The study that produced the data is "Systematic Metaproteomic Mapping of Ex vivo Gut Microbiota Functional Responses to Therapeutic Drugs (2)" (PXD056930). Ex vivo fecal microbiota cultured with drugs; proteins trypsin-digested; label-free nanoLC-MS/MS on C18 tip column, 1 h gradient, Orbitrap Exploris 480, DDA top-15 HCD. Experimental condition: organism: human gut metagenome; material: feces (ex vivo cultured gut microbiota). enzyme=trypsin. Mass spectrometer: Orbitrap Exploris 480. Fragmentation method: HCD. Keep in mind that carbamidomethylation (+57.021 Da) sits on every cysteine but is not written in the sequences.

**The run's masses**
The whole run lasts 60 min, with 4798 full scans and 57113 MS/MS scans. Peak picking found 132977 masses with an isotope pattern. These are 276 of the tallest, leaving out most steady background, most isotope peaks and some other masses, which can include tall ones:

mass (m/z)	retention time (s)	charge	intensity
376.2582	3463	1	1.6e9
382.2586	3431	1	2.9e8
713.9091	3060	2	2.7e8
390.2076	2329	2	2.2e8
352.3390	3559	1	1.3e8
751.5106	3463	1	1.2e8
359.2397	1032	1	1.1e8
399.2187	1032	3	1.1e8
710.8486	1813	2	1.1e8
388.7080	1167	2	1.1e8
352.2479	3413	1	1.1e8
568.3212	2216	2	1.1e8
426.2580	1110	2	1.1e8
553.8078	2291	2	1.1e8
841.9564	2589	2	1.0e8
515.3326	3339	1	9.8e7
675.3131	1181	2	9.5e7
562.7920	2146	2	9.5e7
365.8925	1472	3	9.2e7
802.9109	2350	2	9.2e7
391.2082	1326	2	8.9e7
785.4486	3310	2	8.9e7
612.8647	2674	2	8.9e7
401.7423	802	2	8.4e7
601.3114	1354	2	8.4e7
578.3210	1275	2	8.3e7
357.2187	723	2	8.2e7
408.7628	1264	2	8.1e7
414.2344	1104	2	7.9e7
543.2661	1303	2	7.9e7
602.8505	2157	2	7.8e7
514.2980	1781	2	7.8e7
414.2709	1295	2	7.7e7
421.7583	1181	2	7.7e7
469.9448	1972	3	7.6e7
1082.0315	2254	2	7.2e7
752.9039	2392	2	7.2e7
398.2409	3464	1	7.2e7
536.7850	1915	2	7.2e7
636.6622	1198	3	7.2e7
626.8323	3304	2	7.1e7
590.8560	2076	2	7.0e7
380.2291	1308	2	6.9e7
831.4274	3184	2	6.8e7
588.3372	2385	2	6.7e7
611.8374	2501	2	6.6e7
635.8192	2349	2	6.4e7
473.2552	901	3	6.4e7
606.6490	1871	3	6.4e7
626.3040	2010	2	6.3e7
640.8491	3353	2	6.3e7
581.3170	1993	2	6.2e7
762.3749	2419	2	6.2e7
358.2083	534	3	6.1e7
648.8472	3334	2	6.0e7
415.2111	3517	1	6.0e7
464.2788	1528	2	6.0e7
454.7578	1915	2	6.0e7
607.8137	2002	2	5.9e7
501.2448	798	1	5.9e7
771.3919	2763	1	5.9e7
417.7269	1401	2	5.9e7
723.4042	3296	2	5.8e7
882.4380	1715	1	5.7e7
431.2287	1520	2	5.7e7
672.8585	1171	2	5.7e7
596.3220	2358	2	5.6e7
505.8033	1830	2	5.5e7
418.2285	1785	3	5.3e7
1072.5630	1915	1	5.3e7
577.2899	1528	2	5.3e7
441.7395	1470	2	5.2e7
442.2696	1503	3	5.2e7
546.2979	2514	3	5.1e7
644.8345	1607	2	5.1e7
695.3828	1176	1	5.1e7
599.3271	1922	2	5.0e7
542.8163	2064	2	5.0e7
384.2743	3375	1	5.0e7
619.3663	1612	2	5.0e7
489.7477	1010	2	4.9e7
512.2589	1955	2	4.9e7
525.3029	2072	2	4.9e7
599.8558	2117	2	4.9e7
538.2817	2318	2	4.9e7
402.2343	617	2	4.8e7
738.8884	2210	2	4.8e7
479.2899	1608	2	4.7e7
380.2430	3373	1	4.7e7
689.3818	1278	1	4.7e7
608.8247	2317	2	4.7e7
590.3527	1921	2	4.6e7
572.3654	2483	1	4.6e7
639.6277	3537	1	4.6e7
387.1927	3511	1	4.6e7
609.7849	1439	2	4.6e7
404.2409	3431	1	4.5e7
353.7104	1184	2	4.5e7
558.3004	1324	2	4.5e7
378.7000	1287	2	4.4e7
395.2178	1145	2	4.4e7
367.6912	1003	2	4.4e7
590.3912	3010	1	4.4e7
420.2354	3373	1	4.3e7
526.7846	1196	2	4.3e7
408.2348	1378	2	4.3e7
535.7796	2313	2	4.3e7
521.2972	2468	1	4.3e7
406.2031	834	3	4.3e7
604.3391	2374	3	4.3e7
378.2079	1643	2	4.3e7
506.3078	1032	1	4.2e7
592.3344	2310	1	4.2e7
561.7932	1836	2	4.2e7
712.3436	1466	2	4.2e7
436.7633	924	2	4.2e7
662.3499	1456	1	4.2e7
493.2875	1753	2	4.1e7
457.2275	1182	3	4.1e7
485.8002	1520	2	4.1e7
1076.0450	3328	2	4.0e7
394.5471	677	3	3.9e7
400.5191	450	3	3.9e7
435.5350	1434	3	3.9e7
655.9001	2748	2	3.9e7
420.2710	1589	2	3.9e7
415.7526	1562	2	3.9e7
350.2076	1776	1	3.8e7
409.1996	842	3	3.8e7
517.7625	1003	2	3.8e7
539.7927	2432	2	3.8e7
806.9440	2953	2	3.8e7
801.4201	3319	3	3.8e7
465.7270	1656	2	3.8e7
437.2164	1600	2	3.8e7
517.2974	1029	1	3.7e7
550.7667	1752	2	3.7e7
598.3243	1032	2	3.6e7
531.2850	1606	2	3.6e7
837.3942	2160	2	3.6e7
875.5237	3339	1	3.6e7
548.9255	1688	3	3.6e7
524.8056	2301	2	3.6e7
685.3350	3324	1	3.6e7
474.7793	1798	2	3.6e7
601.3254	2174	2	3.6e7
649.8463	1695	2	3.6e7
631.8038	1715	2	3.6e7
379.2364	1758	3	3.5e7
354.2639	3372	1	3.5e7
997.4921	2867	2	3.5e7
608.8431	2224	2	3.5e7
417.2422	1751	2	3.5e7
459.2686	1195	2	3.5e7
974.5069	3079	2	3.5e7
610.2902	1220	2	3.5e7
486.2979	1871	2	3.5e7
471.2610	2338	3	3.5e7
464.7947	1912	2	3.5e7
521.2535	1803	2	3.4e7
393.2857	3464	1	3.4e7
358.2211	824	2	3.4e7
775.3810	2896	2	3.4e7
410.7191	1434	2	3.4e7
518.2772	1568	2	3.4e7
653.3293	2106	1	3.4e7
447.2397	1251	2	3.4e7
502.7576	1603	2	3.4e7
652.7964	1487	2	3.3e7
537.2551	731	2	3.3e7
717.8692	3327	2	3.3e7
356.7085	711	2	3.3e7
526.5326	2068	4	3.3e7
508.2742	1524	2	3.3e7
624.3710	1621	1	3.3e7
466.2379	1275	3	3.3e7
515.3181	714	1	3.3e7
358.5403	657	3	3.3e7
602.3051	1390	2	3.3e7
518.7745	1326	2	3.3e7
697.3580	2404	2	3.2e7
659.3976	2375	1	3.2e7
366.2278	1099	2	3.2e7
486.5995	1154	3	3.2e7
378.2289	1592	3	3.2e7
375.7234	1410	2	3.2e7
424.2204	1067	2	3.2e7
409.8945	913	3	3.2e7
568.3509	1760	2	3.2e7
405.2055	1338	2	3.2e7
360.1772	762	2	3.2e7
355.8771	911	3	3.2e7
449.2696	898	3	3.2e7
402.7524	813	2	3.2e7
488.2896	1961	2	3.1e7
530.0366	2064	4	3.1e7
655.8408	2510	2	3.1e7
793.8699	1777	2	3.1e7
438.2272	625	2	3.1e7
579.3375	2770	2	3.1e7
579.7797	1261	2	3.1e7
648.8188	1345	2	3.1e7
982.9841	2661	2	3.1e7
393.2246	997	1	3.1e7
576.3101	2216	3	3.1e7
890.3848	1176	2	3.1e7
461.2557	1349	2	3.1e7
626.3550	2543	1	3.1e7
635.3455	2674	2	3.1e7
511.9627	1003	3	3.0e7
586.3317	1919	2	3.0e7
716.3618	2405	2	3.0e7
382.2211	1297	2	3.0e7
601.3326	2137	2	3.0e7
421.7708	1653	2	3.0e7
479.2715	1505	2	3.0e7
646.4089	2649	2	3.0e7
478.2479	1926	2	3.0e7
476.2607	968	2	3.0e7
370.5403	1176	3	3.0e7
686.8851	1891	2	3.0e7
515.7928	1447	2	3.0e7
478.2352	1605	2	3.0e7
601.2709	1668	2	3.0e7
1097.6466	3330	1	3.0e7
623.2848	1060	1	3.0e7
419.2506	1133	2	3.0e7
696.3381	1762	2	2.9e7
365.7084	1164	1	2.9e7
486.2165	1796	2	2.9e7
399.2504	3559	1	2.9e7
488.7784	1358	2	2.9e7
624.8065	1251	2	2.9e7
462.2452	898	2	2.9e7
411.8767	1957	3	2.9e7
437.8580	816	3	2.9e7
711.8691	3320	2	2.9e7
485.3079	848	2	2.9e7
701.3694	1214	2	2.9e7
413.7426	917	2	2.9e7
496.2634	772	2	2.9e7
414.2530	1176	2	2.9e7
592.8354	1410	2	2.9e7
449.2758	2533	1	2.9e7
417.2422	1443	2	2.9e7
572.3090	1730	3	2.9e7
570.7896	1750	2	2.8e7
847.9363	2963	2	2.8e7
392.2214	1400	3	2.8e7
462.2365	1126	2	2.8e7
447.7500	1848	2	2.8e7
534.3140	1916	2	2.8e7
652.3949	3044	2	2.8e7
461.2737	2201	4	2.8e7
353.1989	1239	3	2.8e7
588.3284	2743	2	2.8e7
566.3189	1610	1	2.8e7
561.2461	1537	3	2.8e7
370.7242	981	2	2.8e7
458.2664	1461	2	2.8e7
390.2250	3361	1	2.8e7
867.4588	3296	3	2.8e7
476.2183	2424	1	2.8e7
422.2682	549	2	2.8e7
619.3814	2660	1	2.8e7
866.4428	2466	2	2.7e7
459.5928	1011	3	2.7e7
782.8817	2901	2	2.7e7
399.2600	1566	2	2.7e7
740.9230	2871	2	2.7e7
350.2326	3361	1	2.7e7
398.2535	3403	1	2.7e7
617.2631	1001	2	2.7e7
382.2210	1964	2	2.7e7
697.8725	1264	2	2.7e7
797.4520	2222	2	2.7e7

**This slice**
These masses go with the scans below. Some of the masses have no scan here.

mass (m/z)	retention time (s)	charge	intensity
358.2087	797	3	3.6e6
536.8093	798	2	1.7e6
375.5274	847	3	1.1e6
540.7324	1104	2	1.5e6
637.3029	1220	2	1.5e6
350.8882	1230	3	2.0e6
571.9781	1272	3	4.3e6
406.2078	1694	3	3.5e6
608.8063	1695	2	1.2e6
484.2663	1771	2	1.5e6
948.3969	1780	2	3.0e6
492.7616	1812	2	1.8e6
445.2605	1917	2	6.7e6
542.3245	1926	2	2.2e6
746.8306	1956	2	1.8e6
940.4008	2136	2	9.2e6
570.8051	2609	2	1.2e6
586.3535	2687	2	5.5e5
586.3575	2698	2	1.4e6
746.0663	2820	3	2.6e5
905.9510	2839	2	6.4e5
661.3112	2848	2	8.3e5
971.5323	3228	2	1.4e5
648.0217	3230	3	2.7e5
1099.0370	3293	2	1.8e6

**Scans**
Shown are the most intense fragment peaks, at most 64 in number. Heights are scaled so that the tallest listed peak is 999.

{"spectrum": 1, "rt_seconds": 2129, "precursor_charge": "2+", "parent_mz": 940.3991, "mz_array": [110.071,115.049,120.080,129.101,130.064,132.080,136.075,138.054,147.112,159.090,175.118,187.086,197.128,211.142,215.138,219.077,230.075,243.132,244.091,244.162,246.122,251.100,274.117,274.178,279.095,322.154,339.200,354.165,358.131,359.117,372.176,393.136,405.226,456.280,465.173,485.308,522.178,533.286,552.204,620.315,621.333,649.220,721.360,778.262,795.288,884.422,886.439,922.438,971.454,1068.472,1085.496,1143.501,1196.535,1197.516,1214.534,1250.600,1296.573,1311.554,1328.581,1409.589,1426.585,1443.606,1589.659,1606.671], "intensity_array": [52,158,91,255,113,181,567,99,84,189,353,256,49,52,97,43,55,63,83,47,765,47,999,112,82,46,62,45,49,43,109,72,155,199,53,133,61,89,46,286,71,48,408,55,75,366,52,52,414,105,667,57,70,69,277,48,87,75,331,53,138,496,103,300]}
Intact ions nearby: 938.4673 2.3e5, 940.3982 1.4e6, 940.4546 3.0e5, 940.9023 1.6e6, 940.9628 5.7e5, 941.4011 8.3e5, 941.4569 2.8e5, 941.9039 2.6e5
Suggested sequence: SWYDNENSYTSQMVR [very strong, 99%]
Peak labels: 175.118 [y1], 405.226 [y3], 533.286 [y4], 620.315 [y5], 721.360 [y6], 884.422 [y7], 971.454 [y8], 1085.496 [y9], 1214.534 [y10], 1328.581 [y11], 1443.606 [y12], 1606.671 [y13], 274.117 [b2], 552.204 [b4], 795.288 [b6], 1068.472 [y9-NH3], 1196.535 [y10-H2O], 1197.516 [y10-NH3], 1311.554 [y11-NH3], 1426.585 [y12-NH3], 649.220 [b5-NH3], 778.262 [b6-NH3], 246.122 [a2], 230.075 [internal DN], 244.091 [internal NE], 251.100 [internal SY], 279.095 [internal YD], 358.131 [internal NEN], 359.117 [internal DNE], 393.136 [internal YDN], 465.173 [internal WYD], 522.178 [internal YDNE], 136.075 [imm(Y)], 159.090 [imm(W)]

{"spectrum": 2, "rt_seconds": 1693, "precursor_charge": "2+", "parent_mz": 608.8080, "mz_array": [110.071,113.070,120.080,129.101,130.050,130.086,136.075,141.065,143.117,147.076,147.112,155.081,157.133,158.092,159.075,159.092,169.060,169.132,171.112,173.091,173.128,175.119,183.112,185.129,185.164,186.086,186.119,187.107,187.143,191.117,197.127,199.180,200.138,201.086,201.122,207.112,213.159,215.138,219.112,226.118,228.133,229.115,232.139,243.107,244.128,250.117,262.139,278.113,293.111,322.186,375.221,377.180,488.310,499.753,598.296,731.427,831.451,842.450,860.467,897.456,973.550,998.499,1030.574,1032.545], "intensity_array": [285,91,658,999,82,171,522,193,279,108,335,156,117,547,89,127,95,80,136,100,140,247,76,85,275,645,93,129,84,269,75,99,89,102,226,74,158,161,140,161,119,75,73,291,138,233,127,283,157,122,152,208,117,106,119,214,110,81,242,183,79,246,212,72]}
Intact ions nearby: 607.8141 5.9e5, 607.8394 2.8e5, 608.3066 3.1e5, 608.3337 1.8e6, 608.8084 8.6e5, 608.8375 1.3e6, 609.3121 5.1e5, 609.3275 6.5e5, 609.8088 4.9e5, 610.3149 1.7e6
Suggested sequence: AFTGNKFEFR [very strong, 99%]
Peak labels: 175.119 [y1], 322.186 [y2], 598.296 [y4], 897.456 [y7], 998.499 [y8], 499.753 [y8++], 219.112 [b2], 377.180 [b4], 158.092 [y1-NH3], 191.117 [a2], 120.080 [imm(F)]

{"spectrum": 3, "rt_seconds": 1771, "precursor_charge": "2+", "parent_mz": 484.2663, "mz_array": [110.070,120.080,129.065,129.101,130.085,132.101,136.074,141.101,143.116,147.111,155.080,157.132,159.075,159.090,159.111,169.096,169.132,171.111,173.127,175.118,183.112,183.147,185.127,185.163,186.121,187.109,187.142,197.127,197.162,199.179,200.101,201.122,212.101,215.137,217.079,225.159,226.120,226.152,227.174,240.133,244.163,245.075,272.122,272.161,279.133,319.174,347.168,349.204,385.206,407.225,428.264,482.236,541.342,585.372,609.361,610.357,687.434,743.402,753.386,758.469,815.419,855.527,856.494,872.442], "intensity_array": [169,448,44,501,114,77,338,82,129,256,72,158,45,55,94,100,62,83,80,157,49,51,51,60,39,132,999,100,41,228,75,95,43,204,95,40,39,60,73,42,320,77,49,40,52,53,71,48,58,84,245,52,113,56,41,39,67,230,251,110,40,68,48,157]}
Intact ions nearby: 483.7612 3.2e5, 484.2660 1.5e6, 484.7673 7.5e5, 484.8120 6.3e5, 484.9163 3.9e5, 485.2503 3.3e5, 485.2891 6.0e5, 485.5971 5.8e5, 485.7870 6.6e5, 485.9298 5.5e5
Suggested sequence: TLGAAFYPK [very strong, 98%]
Peak labels: 147.111 [y1], 244.163 [y2], 407.225 [y3], 753.386 [y7], 215.137 [b2], 272.161 [b3], 129.101 [y1-H2O], 130.085 [y1-NH3], 226.152 [y2-H2O], 197.127 [b2-H2O], 187.142 [a2], 200.101 [internal GAA], 347.168 [internal GAAF], 120.080 [imm(F)], 136.074 [imm(Y)]

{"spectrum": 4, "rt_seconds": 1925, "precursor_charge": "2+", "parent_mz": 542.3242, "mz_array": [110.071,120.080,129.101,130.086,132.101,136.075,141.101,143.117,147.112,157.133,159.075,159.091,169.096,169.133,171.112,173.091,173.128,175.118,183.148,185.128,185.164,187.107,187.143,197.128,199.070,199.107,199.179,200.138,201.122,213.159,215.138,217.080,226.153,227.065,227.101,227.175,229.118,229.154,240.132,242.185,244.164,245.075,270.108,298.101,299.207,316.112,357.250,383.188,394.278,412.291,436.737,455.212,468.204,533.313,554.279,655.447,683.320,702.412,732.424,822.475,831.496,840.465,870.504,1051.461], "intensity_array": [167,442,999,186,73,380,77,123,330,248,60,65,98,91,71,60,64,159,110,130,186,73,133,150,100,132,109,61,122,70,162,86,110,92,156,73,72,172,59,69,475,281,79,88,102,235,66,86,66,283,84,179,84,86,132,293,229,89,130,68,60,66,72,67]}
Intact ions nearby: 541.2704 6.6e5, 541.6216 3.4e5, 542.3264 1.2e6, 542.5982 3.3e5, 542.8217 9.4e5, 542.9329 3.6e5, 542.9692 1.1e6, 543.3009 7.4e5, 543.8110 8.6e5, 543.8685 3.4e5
Suggested sequence: EDALGIKIPK [very strong, 99%]
Peak labels: 147.112 [y1], 244.164 [y2], 357.250 [y3], 655.447 [y6], 245.075 [b2], 316.112 [b3], 129.101 [y1-H2O], 130.086 [y1-NH3], 226.153 [y2-H2O], 227.065 [b2-H2O], 298.101 [b3-H2O], 468.204 [b5-H2O], 822.475 [b8-H2O], 217.080 [a2], 533.313 [precursor-H2O++], 299.207 [internal GIK], 412.291 [internal LGIK]

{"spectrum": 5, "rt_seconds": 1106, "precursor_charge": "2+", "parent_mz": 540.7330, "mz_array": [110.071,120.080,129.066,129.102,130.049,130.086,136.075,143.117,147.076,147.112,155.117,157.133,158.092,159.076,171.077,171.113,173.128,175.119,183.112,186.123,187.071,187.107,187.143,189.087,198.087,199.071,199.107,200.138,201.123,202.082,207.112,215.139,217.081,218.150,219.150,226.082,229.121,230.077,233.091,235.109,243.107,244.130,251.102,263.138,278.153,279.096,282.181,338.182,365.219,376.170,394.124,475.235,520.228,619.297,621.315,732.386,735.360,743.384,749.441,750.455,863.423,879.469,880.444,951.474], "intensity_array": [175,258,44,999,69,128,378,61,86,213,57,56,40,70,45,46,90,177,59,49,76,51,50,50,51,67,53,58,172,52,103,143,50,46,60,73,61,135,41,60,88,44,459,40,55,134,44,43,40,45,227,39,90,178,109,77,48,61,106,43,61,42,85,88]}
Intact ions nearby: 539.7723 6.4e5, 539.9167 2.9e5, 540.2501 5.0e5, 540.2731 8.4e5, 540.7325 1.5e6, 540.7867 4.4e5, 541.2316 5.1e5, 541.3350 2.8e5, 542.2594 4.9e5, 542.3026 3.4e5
Suggested sequence: not identified

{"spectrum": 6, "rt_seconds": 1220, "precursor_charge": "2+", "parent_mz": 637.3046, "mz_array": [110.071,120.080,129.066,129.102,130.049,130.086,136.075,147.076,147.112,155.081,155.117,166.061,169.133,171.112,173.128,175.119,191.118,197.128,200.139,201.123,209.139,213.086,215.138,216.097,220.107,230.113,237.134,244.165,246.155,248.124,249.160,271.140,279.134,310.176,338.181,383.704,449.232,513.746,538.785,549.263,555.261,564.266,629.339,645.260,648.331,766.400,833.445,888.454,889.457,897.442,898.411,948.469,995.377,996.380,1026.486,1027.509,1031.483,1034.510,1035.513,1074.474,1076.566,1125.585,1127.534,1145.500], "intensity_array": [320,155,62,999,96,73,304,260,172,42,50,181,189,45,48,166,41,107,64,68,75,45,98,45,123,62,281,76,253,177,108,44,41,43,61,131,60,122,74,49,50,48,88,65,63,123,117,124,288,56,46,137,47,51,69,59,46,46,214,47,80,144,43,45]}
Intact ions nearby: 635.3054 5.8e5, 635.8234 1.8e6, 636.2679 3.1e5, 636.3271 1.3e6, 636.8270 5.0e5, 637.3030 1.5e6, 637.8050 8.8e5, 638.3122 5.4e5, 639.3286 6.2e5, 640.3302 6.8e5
Suggested sequence: KANMLAHMETQ [very strong, 99%]
Peak labels: 147.076 [y1], 248.124 [y2], 645.260 [y5], 1074.474 [y9], 1145.500 [y10], 200.139 [b2], 629.339 [b6], 766.400 [b7], 383.704 [b7++], 897.442 [b8], 449.232 [b8++], 1026.486 [b9], 513.746 [b9++], 1127.534 [b10], 564.266 [b10++], 129.066 [y1-H2O], 130.049 [y1-NH3], 230.113 [y2-H2O], 271.140 [b5-NH3++], 555.261 [b10-H2O++], 110.071 [imm(H)]

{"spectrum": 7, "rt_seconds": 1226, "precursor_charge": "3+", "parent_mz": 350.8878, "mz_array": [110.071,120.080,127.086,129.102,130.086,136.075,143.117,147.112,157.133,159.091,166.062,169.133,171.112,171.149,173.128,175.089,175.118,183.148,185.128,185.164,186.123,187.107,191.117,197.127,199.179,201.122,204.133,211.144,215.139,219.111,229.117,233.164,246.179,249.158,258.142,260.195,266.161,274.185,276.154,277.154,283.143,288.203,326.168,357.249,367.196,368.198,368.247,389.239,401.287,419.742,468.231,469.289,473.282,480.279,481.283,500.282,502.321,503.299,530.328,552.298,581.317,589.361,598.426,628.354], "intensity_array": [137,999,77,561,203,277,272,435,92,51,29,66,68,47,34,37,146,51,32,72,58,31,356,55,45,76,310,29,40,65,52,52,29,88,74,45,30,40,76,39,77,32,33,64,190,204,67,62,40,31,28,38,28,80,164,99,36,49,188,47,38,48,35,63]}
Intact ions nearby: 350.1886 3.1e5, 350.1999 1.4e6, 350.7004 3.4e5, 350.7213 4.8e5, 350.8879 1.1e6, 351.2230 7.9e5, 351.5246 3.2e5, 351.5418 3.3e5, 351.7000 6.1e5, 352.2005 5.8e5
Suggested sequence: LAMHKLPIK [very strong, 99%]
Peak labels: 147.112 [y1], 260.195 [y2], 357.249 [y3], 598.426 [y5], 368.247 [y6++], 469.289 [y8++], 185.128 [b2], 581.317 [b5], 129.102 [y1-H2O], 130.086 [y1-NH3], 157.133 [a2], 110.071 [imm(H)]

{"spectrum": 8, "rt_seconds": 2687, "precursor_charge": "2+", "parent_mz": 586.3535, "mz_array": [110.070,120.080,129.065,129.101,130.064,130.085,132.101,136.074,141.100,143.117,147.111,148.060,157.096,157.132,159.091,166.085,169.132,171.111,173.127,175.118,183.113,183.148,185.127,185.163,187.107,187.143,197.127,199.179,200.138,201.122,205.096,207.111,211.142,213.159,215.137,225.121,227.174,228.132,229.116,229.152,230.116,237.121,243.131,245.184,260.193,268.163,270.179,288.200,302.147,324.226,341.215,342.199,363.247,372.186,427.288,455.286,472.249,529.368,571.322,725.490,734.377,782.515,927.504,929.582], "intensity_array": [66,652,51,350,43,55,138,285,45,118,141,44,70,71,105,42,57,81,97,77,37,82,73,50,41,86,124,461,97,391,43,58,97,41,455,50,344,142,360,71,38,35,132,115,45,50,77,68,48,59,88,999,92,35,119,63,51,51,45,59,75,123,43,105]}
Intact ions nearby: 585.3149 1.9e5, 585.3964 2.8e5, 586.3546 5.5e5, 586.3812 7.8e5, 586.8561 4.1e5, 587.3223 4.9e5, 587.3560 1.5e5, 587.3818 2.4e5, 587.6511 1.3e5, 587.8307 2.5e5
Suggested sequence: EIFGPVAVVIK [moderate, 80%]
Peak labels: 147.111 [y1], 260.193 [y2], 529.368 [y5], 725.490 [y7], 363.247 [y7++], 782.515 [y8], 929.582 [y9], 243.131 [b2], 129.101 [y1-H2O], 130.085 [y1-NH3], 225.121 [b2-H2O], 372.186 [b3-H2O], 215.137 [a2], 268.163 [internal PVA], 270.179 [internal VAV], 302.147 [internal FGP], 120.080 [imm(F)]

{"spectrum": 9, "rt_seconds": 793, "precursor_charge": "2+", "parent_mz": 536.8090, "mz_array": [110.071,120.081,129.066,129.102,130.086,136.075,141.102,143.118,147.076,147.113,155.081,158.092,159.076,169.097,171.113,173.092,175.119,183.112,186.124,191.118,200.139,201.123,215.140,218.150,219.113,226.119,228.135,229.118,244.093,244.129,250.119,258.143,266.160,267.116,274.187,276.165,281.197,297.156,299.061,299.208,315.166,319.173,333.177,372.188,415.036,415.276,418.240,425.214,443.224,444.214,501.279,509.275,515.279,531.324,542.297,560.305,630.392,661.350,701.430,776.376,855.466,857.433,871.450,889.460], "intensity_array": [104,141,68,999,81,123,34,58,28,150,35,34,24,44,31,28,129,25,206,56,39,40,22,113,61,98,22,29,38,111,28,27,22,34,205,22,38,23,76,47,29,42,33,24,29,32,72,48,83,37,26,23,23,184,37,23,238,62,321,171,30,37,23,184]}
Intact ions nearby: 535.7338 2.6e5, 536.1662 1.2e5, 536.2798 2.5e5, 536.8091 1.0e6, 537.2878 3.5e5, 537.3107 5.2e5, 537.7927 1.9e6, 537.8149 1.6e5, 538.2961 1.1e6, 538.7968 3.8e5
Suggested sequence: GADKAVLVSGR [very strong, 99%]
Peak labels: 175.119 [y1], 319.173 [y3], 418.240 [y4], 531.324 [y5], 630.392 [y6], 701.430 [y7], 129.066 [b2], 244.093 [b3], 372.188 [b4], 443.224 [b5], 542.297 [b6], 158.092 [y1-NH3], 425.214 [b5-H2O], 226.119 [internal VSG-H2O], 244.129 [internal VSG], 299.208 [internal KAV], 315.166 [internal ADK]

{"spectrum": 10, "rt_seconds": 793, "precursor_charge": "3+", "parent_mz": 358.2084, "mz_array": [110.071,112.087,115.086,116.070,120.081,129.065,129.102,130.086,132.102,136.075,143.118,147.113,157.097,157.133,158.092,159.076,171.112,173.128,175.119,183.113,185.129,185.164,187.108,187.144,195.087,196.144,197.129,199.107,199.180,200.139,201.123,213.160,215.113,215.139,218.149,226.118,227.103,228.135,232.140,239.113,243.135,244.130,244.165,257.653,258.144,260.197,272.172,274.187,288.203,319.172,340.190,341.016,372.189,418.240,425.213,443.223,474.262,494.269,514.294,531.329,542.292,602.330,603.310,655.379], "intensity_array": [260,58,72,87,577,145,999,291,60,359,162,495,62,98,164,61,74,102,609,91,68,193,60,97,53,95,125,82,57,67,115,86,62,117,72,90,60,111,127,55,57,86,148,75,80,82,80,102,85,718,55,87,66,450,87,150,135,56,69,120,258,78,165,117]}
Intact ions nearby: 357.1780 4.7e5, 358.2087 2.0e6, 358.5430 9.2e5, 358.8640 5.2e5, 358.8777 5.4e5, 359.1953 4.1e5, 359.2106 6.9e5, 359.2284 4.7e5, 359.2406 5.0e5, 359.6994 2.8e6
The same neutral mass as scan 9, at another charge and at about the same time. The peaks in common include scan 9's b2, b4, b5, b6, y1, y3, y4 and y5.
Suggested sequence: GADKAVLVSGR [very strong, 99%]
Peak labels: 175.119 [y1], 232.140 [y2], 319.172 [y3], 418.240 [y4], 531.329 [y5], 129.065 [b2], 372.189 [b4], 443.223 [b5], 542.292 [b6], 655.379 [b7], 158.092 [y1-NH3], 215.113 [y2-NH3], 514.294 [y5-NH3], 257.653 [y5-NH3++], 425.213 [b5-H2O], 226.118 [internal VSG-H2O], 244.130 [internal VSG], 112.087 [imm(R-NH3)]

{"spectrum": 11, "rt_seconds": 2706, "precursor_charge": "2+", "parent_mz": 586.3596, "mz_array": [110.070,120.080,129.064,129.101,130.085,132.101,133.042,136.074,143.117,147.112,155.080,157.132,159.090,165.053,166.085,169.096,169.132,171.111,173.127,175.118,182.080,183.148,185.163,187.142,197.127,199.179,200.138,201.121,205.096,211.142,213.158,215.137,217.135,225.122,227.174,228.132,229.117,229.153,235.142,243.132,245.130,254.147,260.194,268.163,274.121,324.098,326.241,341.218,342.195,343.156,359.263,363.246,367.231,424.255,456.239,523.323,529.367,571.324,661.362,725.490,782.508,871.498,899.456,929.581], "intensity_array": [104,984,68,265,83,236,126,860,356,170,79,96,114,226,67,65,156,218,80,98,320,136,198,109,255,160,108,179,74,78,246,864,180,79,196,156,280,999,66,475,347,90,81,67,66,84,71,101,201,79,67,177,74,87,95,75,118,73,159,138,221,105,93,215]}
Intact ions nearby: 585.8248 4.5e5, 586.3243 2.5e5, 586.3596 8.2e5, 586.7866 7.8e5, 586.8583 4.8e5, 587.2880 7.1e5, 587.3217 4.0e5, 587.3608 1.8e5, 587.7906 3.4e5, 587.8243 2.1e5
Suggested sequence: EIFGPVAVVIK [very strong, 99%]
Peak labels: 147.112 [y1], 260.194 [y2], 359.263 [y3], 529.367 [y5], 725.490 [y7], 363.246 [y7++], 782.508 [y8], 929.581 [y9], 243.132 [b2], 129.101 [y1-H2O], 130.085 [y1-NH3], 225.122 [b2-H2O], 215.137 [a2], 254.147 [internal GPV], 268.163 [internal PVA], 367.231 [internal PVAV], 120.080 [imm(F)]

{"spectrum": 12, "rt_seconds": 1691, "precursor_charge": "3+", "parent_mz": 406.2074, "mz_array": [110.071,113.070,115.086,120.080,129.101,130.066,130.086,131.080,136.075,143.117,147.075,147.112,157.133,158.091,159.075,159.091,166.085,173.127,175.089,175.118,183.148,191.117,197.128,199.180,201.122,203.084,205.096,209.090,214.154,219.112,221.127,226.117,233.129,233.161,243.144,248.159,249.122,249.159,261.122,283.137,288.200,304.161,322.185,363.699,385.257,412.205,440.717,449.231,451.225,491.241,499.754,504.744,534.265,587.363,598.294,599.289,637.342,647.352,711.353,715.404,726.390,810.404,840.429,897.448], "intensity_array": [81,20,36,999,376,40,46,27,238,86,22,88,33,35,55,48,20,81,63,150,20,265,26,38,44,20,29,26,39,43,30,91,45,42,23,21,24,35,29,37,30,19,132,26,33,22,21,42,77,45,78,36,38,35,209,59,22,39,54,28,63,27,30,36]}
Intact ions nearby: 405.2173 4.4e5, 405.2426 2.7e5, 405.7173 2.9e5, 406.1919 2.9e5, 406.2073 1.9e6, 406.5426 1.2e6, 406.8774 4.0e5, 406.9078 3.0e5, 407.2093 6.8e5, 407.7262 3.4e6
The same neutral mass as scan 2, in a different charge state and at about the same time. Recurring here: that scan's b2, y1, y2, y4, y7 and y8++.
Suggested sequence: AFTGNKFEFR [very strong, 99%]
Peak labels: 175.118 [y1], 322.185 [y2], 451.225 [y3], 226.117 [y3++], 598.294 [y4], 726.390 [y5], 363.699 [y5++], 840.429 [y6], 897.448 [y7], 449.231 [y7++], 499.754 [y8++], 219.112 [b2], 158.091 [y1-NH3], 412.205 [y6-NH3++], 440.717 [y7-NH3++], 491.241 [y8-NH3++], 191.117 [a2], 131.080 [internal TG-CO], 159.075 [internal TG], 221.127 [internal FT-CO], 243.144 [internal NK], 249.122 [internal FT], 120.080 [imm(F)]

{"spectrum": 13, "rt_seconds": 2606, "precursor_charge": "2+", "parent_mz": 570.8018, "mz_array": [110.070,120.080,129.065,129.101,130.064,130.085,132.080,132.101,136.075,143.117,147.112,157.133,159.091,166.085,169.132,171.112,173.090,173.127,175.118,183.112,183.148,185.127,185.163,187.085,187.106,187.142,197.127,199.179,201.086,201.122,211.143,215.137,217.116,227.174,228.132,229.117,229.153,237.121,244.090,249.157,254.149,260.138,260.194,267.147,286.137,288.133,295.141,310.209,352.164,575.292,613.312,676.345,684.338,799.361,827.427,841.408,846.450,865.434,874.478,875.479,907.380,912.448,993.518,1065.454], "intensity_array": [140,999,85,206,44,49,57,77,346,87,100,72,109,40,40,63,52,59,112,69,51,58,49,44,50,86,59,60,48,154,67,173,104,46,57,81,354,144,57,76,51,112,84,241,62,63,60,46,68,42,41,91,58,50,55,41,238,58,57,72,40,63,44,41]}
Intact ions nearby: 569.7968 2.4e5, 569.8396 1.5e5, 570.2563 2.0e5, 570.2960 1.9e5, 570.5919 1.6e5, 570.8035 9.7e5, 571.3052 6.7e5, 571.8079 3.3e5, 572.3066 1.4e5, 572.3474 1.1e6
Suggested sequence: FFGLTAEDLK [very strong, 99%]
Peak labels: 147.112 [y1], 260.194 [y2], 575.292 [y5], 676.345 [y6], 846.450 [y8], 993.518 [y9], 295.141 [b2], 352.164 [b3], 129.101 [y1-H2O], 130.085 [y1-NH3], 267.147 [a2], 120.080 [imm(F)]

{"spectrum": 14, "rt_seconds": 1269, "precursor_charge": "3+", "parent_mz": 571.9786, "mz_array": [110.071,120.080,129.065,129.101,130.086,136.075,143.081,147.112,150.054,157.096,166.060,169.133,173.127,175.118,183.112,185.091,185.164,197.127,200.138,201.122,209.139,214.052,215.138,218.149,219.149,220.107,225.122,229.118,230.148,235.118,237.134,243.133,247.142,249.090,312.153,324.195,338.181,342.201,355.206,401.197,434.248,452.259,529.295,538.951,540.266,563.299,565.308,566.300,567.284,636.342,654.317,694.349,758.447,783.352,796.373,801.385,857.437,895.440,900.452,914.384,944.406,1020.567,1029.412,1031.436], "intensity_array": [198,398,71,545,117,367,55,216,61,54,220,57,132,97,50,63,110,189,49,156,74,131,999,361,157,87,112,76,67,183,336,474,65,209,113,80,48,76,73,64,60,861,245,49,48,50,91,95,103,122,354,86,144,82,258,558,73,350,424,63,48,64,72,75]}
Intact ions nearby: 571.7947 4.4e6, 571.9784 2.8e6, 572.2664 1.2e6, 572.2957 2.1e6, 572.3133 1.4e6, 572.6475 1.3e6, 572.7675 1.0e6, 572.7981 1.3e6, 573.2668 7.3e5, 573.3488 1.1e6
Suggested sequence: VHTVEQYVTKPVDAK [very strong, 99%]
Peak labels: 147.112 [y1], 218.149 [y2], 529.295 [y5], 1020.567 [y9], 538.951 [y14+++], 237.134 [b2], 338.181 [b3], 694.349 [b6], 129.101 [y1-H2O], 130.086 [y1-NH3], 200.138 [y2-H2O], 201.122 [y2-NH3], 209.139 [a2], 312.153 [internal PVD], 110.071 [imm(H)], 136.075 [imm(Y)]

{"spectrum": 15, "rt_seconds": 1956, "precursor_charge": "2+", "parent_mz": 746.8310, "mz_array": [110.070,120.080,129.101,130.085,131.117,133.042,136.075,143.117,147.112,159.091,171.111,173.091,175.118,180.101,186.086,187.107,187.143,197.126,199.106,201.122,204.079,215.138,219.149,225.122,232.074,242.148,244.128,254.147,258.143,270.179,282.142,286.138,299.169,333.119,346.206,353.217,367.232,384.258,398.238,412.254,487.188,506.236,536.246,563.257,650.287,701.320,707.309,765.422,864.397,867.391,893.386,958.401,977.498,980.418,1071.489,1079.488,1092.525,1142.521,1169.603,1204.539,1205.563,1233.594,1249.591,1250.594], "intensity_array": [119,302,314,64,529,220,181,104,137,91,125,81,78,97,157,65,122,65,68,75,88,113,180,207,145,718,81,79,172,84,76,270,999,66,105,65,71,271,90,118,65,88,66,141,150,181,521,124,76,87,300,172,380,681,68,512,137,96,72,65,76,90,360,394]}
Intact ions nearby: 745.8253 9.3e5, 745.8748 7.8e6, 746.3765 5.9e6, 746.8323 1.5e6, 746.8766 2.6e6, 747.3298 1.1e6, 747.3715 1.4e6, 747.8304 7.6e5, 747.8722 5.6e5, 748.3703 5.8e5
Suggested sequence: TIHSFDPCLACAT [moderate, 70%]
Peak labels: 215.138 [b2], 701.320 [b6], 958.401 [b8], 1071.489 [b9], 536.246 [b9++], 1142.521 [b10], 173.091 [y2-H2O], 333.119 [y3-H2O], 197.126 [b2-H2O], 187.143 [a2], 110.070 [imm(H)], 120.080 [imm(F)], 133.042 [imm(C(cam))]

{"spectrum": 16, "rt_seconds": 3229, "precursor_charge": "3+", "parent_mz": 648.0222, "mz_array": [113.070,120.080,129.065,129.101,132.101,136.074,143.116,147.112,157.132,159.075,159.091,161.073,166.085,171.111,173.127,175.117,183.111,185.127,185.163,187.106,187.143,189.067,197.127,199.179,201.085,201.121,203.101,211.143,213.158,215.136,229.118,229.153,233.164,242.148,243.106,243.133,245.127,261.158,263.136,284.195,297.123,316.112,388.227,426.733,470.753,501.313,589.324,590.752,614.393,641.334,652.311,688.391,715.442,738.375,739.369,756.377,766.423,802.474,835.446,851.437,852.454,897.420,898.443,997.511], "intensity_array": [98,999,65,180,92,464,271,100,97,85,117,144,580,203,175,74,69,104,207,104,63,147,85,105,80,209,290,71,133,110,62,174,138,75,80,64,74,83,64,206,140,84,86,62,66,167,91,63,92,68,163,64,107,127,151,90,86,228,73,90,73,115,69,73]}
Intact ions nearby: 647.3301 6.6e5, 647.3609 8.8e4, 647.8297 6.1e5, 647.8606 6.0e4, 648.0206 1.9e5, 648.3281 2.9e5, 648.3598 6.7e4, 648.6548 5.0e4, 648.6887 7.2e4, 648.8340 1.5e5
Suggested sequence: IVAEDIEGEALSTLIVNR [strong, 90%]
Peak labels: 175.117 [y1], 388.227 [y3], 501.313 [y4], 614.393 [y5], 715.442 [y6], 802.474 [y7], 213.158 [b2], 284.195 [b3], 185.163 [a2]

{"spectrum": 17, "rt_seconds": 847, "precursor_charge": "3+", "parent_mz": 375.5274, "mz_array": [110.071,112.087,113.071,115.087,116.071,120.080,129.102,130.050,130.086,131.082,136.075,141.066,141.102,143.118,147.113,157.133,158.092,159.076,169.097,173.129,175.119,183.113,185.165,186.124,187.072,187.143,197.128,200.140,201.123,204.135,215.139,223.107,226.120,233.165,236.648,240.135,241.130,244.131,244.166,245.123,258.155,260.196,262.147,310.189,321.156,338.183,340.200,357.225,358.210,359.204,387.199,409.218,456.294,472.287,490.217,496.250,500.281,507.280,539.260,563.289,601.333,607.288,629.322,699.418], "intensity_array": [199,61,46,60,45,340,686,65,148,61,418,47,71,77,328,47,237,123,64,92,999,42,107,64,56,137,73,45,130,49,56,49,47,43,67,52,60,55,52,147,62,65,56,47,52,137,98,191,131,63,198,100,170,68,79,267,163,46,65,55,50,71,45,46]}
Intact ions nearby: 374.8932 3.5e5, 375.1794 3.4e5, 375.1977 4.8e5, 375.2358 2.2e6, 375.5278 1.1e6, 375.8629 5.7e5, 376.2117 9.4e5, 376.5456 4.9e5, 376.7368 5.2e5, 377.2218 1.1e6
Suggested sequence: TRELESAYR [very strong, 99%]
Peak labels: 175.119 [y1], 338.183 [y2], 409.218 [y3], 496.250 [y4], 258.155 [b2], 387.199 [b3], 500.281 [b4], 629.322 [b5], 158.092 [y1-NH3], 321.156 [y2-NH3], 607.288 [y5-H2O], 241.130 [b2-NH3], 359.204 [a3], 472.287 [a4], 601.333 [a5], 112.087 [imm(R-NH3)], 136.075 [imm(Y)]

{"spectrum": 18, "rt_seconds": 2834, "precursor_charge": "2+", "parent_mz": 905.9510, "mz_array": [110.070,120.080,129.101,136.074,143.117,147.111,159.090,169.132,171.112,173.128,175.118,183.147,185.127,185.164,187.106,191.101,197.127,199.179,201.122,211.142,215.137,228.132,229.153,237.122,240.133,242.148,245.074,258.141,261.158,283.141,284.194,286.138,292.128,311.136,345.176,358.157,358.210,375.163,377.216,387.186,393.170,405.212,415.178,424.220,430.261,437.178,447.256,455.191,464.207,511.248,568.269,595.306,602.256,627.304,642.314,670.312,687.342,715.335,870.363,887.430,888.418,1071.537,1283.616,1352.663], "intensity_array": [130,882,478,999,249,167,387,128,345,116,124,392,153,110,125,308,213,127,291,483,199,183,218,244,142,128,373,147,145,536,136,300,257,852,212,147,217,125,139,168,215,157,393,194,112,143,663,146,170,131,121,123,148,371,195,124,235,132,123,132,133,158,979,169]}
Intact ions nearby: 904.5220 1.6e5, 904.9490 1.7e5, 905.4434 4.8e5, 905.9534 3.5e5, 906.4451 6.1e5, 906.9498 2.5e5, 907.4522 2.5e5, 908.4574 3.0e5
Suggested sequence: AVDEIPDGWEGLDIGPK [weak, 60%]
Peak labels: 147.111 [y1], 1071.537 [y10], 1283.616 [y12], 642.314 [y12++], 171.112 [b2], 286.138 [b3], 415.178 [b4], 129.101 [y1-H2O], 143.117 [a2], 258.141 [a3], 387.186 [a4], 358.157 [internal DEI], 159.090 [imm(W)]

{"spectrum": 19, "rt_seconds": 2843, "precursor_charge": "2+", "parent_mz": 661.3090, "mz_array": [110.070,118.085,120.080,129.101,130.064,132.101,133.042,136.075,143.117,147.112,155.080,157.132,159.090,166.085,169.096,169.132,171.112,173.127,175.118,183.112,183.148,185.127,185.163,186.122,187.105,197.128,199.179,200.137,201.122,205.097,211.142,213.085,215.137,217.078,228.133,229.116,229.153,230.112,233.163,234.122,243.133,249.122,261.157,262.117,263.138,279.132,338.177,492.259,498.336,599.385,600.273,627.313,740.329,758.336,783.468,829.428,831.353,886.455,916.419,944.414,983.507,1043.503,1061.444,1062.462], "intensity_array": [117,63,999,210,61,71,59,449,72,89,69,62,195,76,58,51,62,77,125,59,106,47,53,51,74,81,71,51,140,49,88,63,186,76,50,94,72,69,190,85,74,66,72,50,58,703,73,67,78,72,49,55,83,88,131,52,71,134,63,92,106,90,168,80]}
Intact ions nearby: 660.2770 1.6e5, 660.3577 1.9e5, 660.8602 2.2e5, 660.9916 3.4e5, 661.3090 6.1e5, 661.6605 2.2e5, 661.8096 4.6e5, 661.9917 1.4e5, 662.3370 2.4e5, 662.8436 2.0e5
Suggested sequence: SIHFDSAWVPY [strong, 90%]
Peak labels: 279.132 [y2], 201.122 [b2], 338.177 [b3], 600.273 [b5], 758.336 [b7], 944.414 [b8], 1043.503 [b9], 183.112 [b2-H2O], 740.329 [b7-H2O], 173.127 [a2], 916.419 [a8], 169.132 [internal VP-CO], 197.128 [internal VP], 110.070 [imm(H)], 120.080 [imm(F)], 136.075 [imm(Y)], 159.090 [imm(W)]

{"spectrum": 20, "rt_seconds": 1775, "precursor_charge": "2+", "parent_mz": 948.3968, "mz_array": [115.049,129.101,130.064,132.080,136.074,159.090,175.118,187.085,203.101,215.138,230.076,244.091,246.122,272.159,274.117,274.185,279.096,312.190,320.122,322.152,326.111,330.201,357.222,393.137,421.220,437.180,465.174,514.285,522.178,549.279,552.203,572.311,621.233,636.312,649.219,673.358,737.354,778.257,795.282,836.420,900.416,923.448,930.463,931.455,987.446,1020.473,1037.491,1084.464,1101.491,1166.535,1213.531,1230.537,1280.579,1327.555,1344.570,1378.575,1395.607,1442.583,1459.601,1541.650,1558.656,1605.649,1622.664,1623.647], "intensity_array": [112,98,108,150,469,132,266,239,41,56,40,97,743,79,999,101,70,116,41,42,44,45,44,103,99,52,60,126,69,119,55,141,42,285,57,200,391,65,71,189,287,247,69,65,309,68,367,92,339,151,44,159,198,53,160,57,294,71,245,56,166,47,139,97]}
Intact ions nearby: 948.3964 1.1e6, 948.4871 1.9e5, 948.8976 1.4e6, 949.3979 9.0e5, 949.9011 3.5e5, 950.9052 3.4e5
Relative to scan 1, this peptide measures about 16.00 Da heavier. Recurring here: that scan's b2, b4, b6 and y1. Shifted by that mass: that scan's y3 to 421.220, y4 to 549.279, y5 to 636.312, y6 to 737.354, y7 to 900.416.
Suggested sequence: SWYDNENSYTSQM(ox)VR [very strong, 99%]
Peak labels: 175.118 [y1], 274.185 [y2], 421.220 [y3], 549.279 [y4], 636.312 [y5], 737.354 [y6], 900.416 [y7], 987.446 [y8], 1101.491 [y9], 1230.537 [y10], 1344.570 [y11], 1459.601 [y12], 1622.664 [y13], 274.117 [b2], 437.180 [b3], 552.203 [b4], 795.282 [b6], 357.222 [y3-CH4SO], 572.311 [y5-CH4SO], 673.358 [y6-CH4SO], 836.420 [y7-CH4SO], 923.448 [y8-CH4SO], 1037.491 [y9-CH4SO], 1084.464 [y9-NH3], 1166.535 [y10-CH4SO], 1280.579 [y11-CH4SO], 1327.555 [y11-NH3], 1395.607 [y12-CH4SO], 1442.583 [y12-NH3], 1558.656 [y13-CH4SO], 1605.649 [y13-NH3], 649.219 [b5-NH3], 778.257 [b6-NH3], 246.122 [a2], 230.076 [internal DN], 244.091 [internal NE], 279.096 [internal YD], 393.137 [internal YDN], 465.174 [internal WYD], 522.178 [internal YDNE], 136.074 [imm(Y)], 159.090 [imm(W)]

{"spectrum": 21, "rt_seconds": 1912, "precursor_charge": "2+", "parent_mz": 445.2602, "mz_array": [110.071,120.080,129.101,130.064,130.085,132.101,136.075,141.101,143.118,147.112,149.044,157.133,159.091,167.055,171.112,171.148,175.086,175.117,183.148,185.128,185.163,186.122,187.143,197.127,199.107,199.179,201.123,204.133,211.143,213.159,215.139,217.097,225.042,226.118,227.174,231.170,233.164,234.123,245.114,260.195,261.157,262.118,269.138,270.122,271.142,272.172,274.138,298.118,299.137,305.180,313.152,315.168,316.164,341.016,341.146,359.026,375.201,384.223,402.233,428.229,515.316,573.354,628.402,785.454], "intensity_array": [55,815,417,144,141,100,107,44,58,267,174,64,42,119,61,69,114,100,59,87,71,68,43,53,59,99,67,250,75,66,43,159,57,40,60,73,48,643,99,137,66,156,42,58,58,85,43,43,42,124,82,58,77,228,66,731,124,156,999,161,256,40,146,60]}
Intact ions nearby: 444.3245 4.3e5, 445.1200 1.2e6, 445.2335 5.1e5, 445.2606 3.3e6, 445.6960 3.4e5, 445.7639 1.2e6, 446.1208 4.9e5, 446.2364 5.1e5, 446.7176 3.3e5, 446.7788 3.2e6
Suggested sequence: NFLIPTGK [strong, 95%]
Peak labels: 147.112 [y1], 204.133 [y2], 305.180 [y3], 402.233 [y4], 515.316 [y5], 628.402 [y6], 262.118 [b2], 375.201 [b3], 129.101 [y1-H2O], 130.085 [y1-NH3], 186.122 [y2-H2O], 384.223 [y4-H2O], 234.123 [a2], 171.112 [internal PT-CO], 183.148 [internal IP-CO], 199.107 [internal PT], 199.179 [internal LI-CO], 211.143 [internal IP], 227.174 [internal LI], 233.164 [internal FL-CO], 261.157 [internal FL], 120.080 [imm(F)]

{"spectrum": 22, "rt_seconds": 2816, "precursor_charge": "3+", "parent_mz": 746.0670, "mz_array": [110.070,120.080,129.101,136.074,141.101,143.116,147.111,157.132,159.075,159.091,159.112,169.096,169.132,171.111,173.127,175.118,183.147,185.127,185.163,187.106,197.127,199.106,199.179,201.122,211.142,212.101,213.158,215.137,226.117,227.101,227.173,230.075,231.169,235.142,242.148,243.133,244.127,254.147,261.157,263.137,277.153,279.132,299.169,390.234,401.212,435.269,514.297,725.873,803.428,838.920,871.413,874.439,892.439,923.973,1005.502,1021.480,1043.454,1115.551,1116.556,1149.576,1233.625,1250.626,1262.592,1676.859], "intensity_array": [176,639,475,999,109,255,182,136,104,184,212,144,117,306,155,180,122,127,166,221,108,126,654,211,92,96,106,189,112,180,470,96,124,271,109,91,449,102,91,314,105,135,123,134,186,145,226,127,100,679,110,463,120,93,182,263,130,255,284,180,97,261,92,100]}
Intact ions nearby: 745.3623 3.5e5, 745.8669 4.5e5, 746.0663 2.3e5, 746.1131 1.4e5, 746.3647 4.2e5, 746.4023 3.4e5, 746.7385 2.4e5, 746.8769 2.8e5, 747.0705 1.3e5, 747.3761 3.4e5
Suggested sequence: LLYVAPESLTKEENVDFLR [strong, 95%]
Peak labels: 175.118 [y1], 435.269 [y3], 892.439 [y7], 1021.480 [y8], 1149.576 [y9], 1250.626 [y10], 725.873 [y12++], 838.920 [y14++], 874.439 [y15++], 923.973 [y16++], 1005.502 [y17++], 227.173 [b2], 390.234 [b3], 199.179 [a2], 141.101 [internal AP-CO], 143.116 [internal VA-CO], 169.096 [internal AP], 171.111 [internal VA], 173.127 [internal SL-CO], 197.127 [internal LT-H2O], 199.106 [internal PE-CO], 201.122 [internal SL], 215.137 [internal LT], 227.101 [internal PE], 235.142 [internal YV-CO], 261.157 [internal FL], 263.137 [internal YV], 277.153 [internal LY], 120.080 [imm(F)], 136.074 [imm(Y)]

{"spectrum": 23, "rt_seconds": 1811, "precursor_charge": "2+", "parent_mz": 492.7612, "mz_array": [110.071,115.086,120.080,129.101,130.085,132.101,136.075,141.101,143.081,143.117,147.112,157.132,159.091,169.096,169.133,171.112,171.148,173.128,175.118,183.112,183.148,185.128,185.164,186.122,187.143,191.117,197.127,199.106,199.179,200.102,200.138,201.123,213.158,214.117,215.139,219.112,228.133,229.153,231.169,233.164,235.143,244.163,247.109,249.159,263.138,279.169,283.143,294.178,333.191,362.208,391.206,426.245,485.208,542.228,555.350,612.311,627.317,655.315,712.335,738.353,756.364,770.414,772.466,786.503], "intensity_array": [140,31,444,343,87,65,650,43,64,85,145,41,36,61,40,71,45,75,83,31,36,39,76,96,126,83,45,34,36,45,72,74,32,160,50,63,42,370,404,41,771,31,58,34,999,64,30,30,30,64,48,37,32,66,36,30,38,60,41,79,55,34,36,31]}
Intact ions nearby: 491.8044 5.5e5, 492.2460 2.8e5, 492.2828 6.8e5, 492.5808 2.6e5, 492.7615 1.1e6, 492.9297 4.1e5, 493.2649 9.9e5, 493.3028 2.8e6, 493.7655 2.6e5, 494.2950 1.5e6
Suggested sequence: AFEHGITPI [moderate, 80%]
Peak labels: 132.101 [y1], 229.153 [y2], 219.112 [b2], 485.208 [b4], 542.228 [b5], 655.315 [b6], 756.364 [b7], 738.353 [b7-H2O], 191.117 [a2], 627.317 [a6], 110.071 [imm(H)], 120.080 [imm(F)]

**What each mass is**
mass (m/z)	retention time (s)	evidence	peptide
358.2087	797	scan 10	GADKAVLVSGR
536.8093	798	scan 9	GADKAVLVSGR
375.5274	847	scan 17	TRELESAYR
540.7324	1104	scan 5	unknown
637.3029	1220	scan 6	KANMLAHMETQ
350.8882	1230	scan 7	LAMHKLPIK
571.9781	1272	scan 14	VHTVEQYVTKPVDAK
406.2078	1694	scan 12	AFTGNKFEFR
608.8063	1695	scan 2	AFTGNKFEFR
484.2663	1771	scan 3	TLGAAFYPK
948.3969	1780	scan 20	SWYDNENSYTSQM(ox)VR
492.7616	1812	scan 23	AFEHGITPI (uncertain)
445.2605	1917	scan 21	NFLIPTGK
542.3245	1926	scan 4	EDALGIKIPK
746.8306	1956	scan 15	TIHSFDPCLACAT (uncertain)
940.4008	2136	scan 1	SWYDNENSYTSQMVR
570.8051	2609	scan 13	FFGLTAEDLK
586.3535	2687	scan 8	EIFGPVAVVIK (uncertain)
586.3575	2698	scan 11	EIFGPVAVVIK
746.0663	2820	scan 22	LLYVAPESLTKEENVDFLR
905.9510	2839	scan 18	AVDEIPDGWEGLDIGPK (uncertain)
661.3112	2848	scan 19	SIHFDSAWVPY
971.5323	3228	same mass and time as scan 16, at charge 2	IVAEDIEGEALSTLIVNR
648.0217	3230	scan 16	IVAEDIEGEALSTLIVNR
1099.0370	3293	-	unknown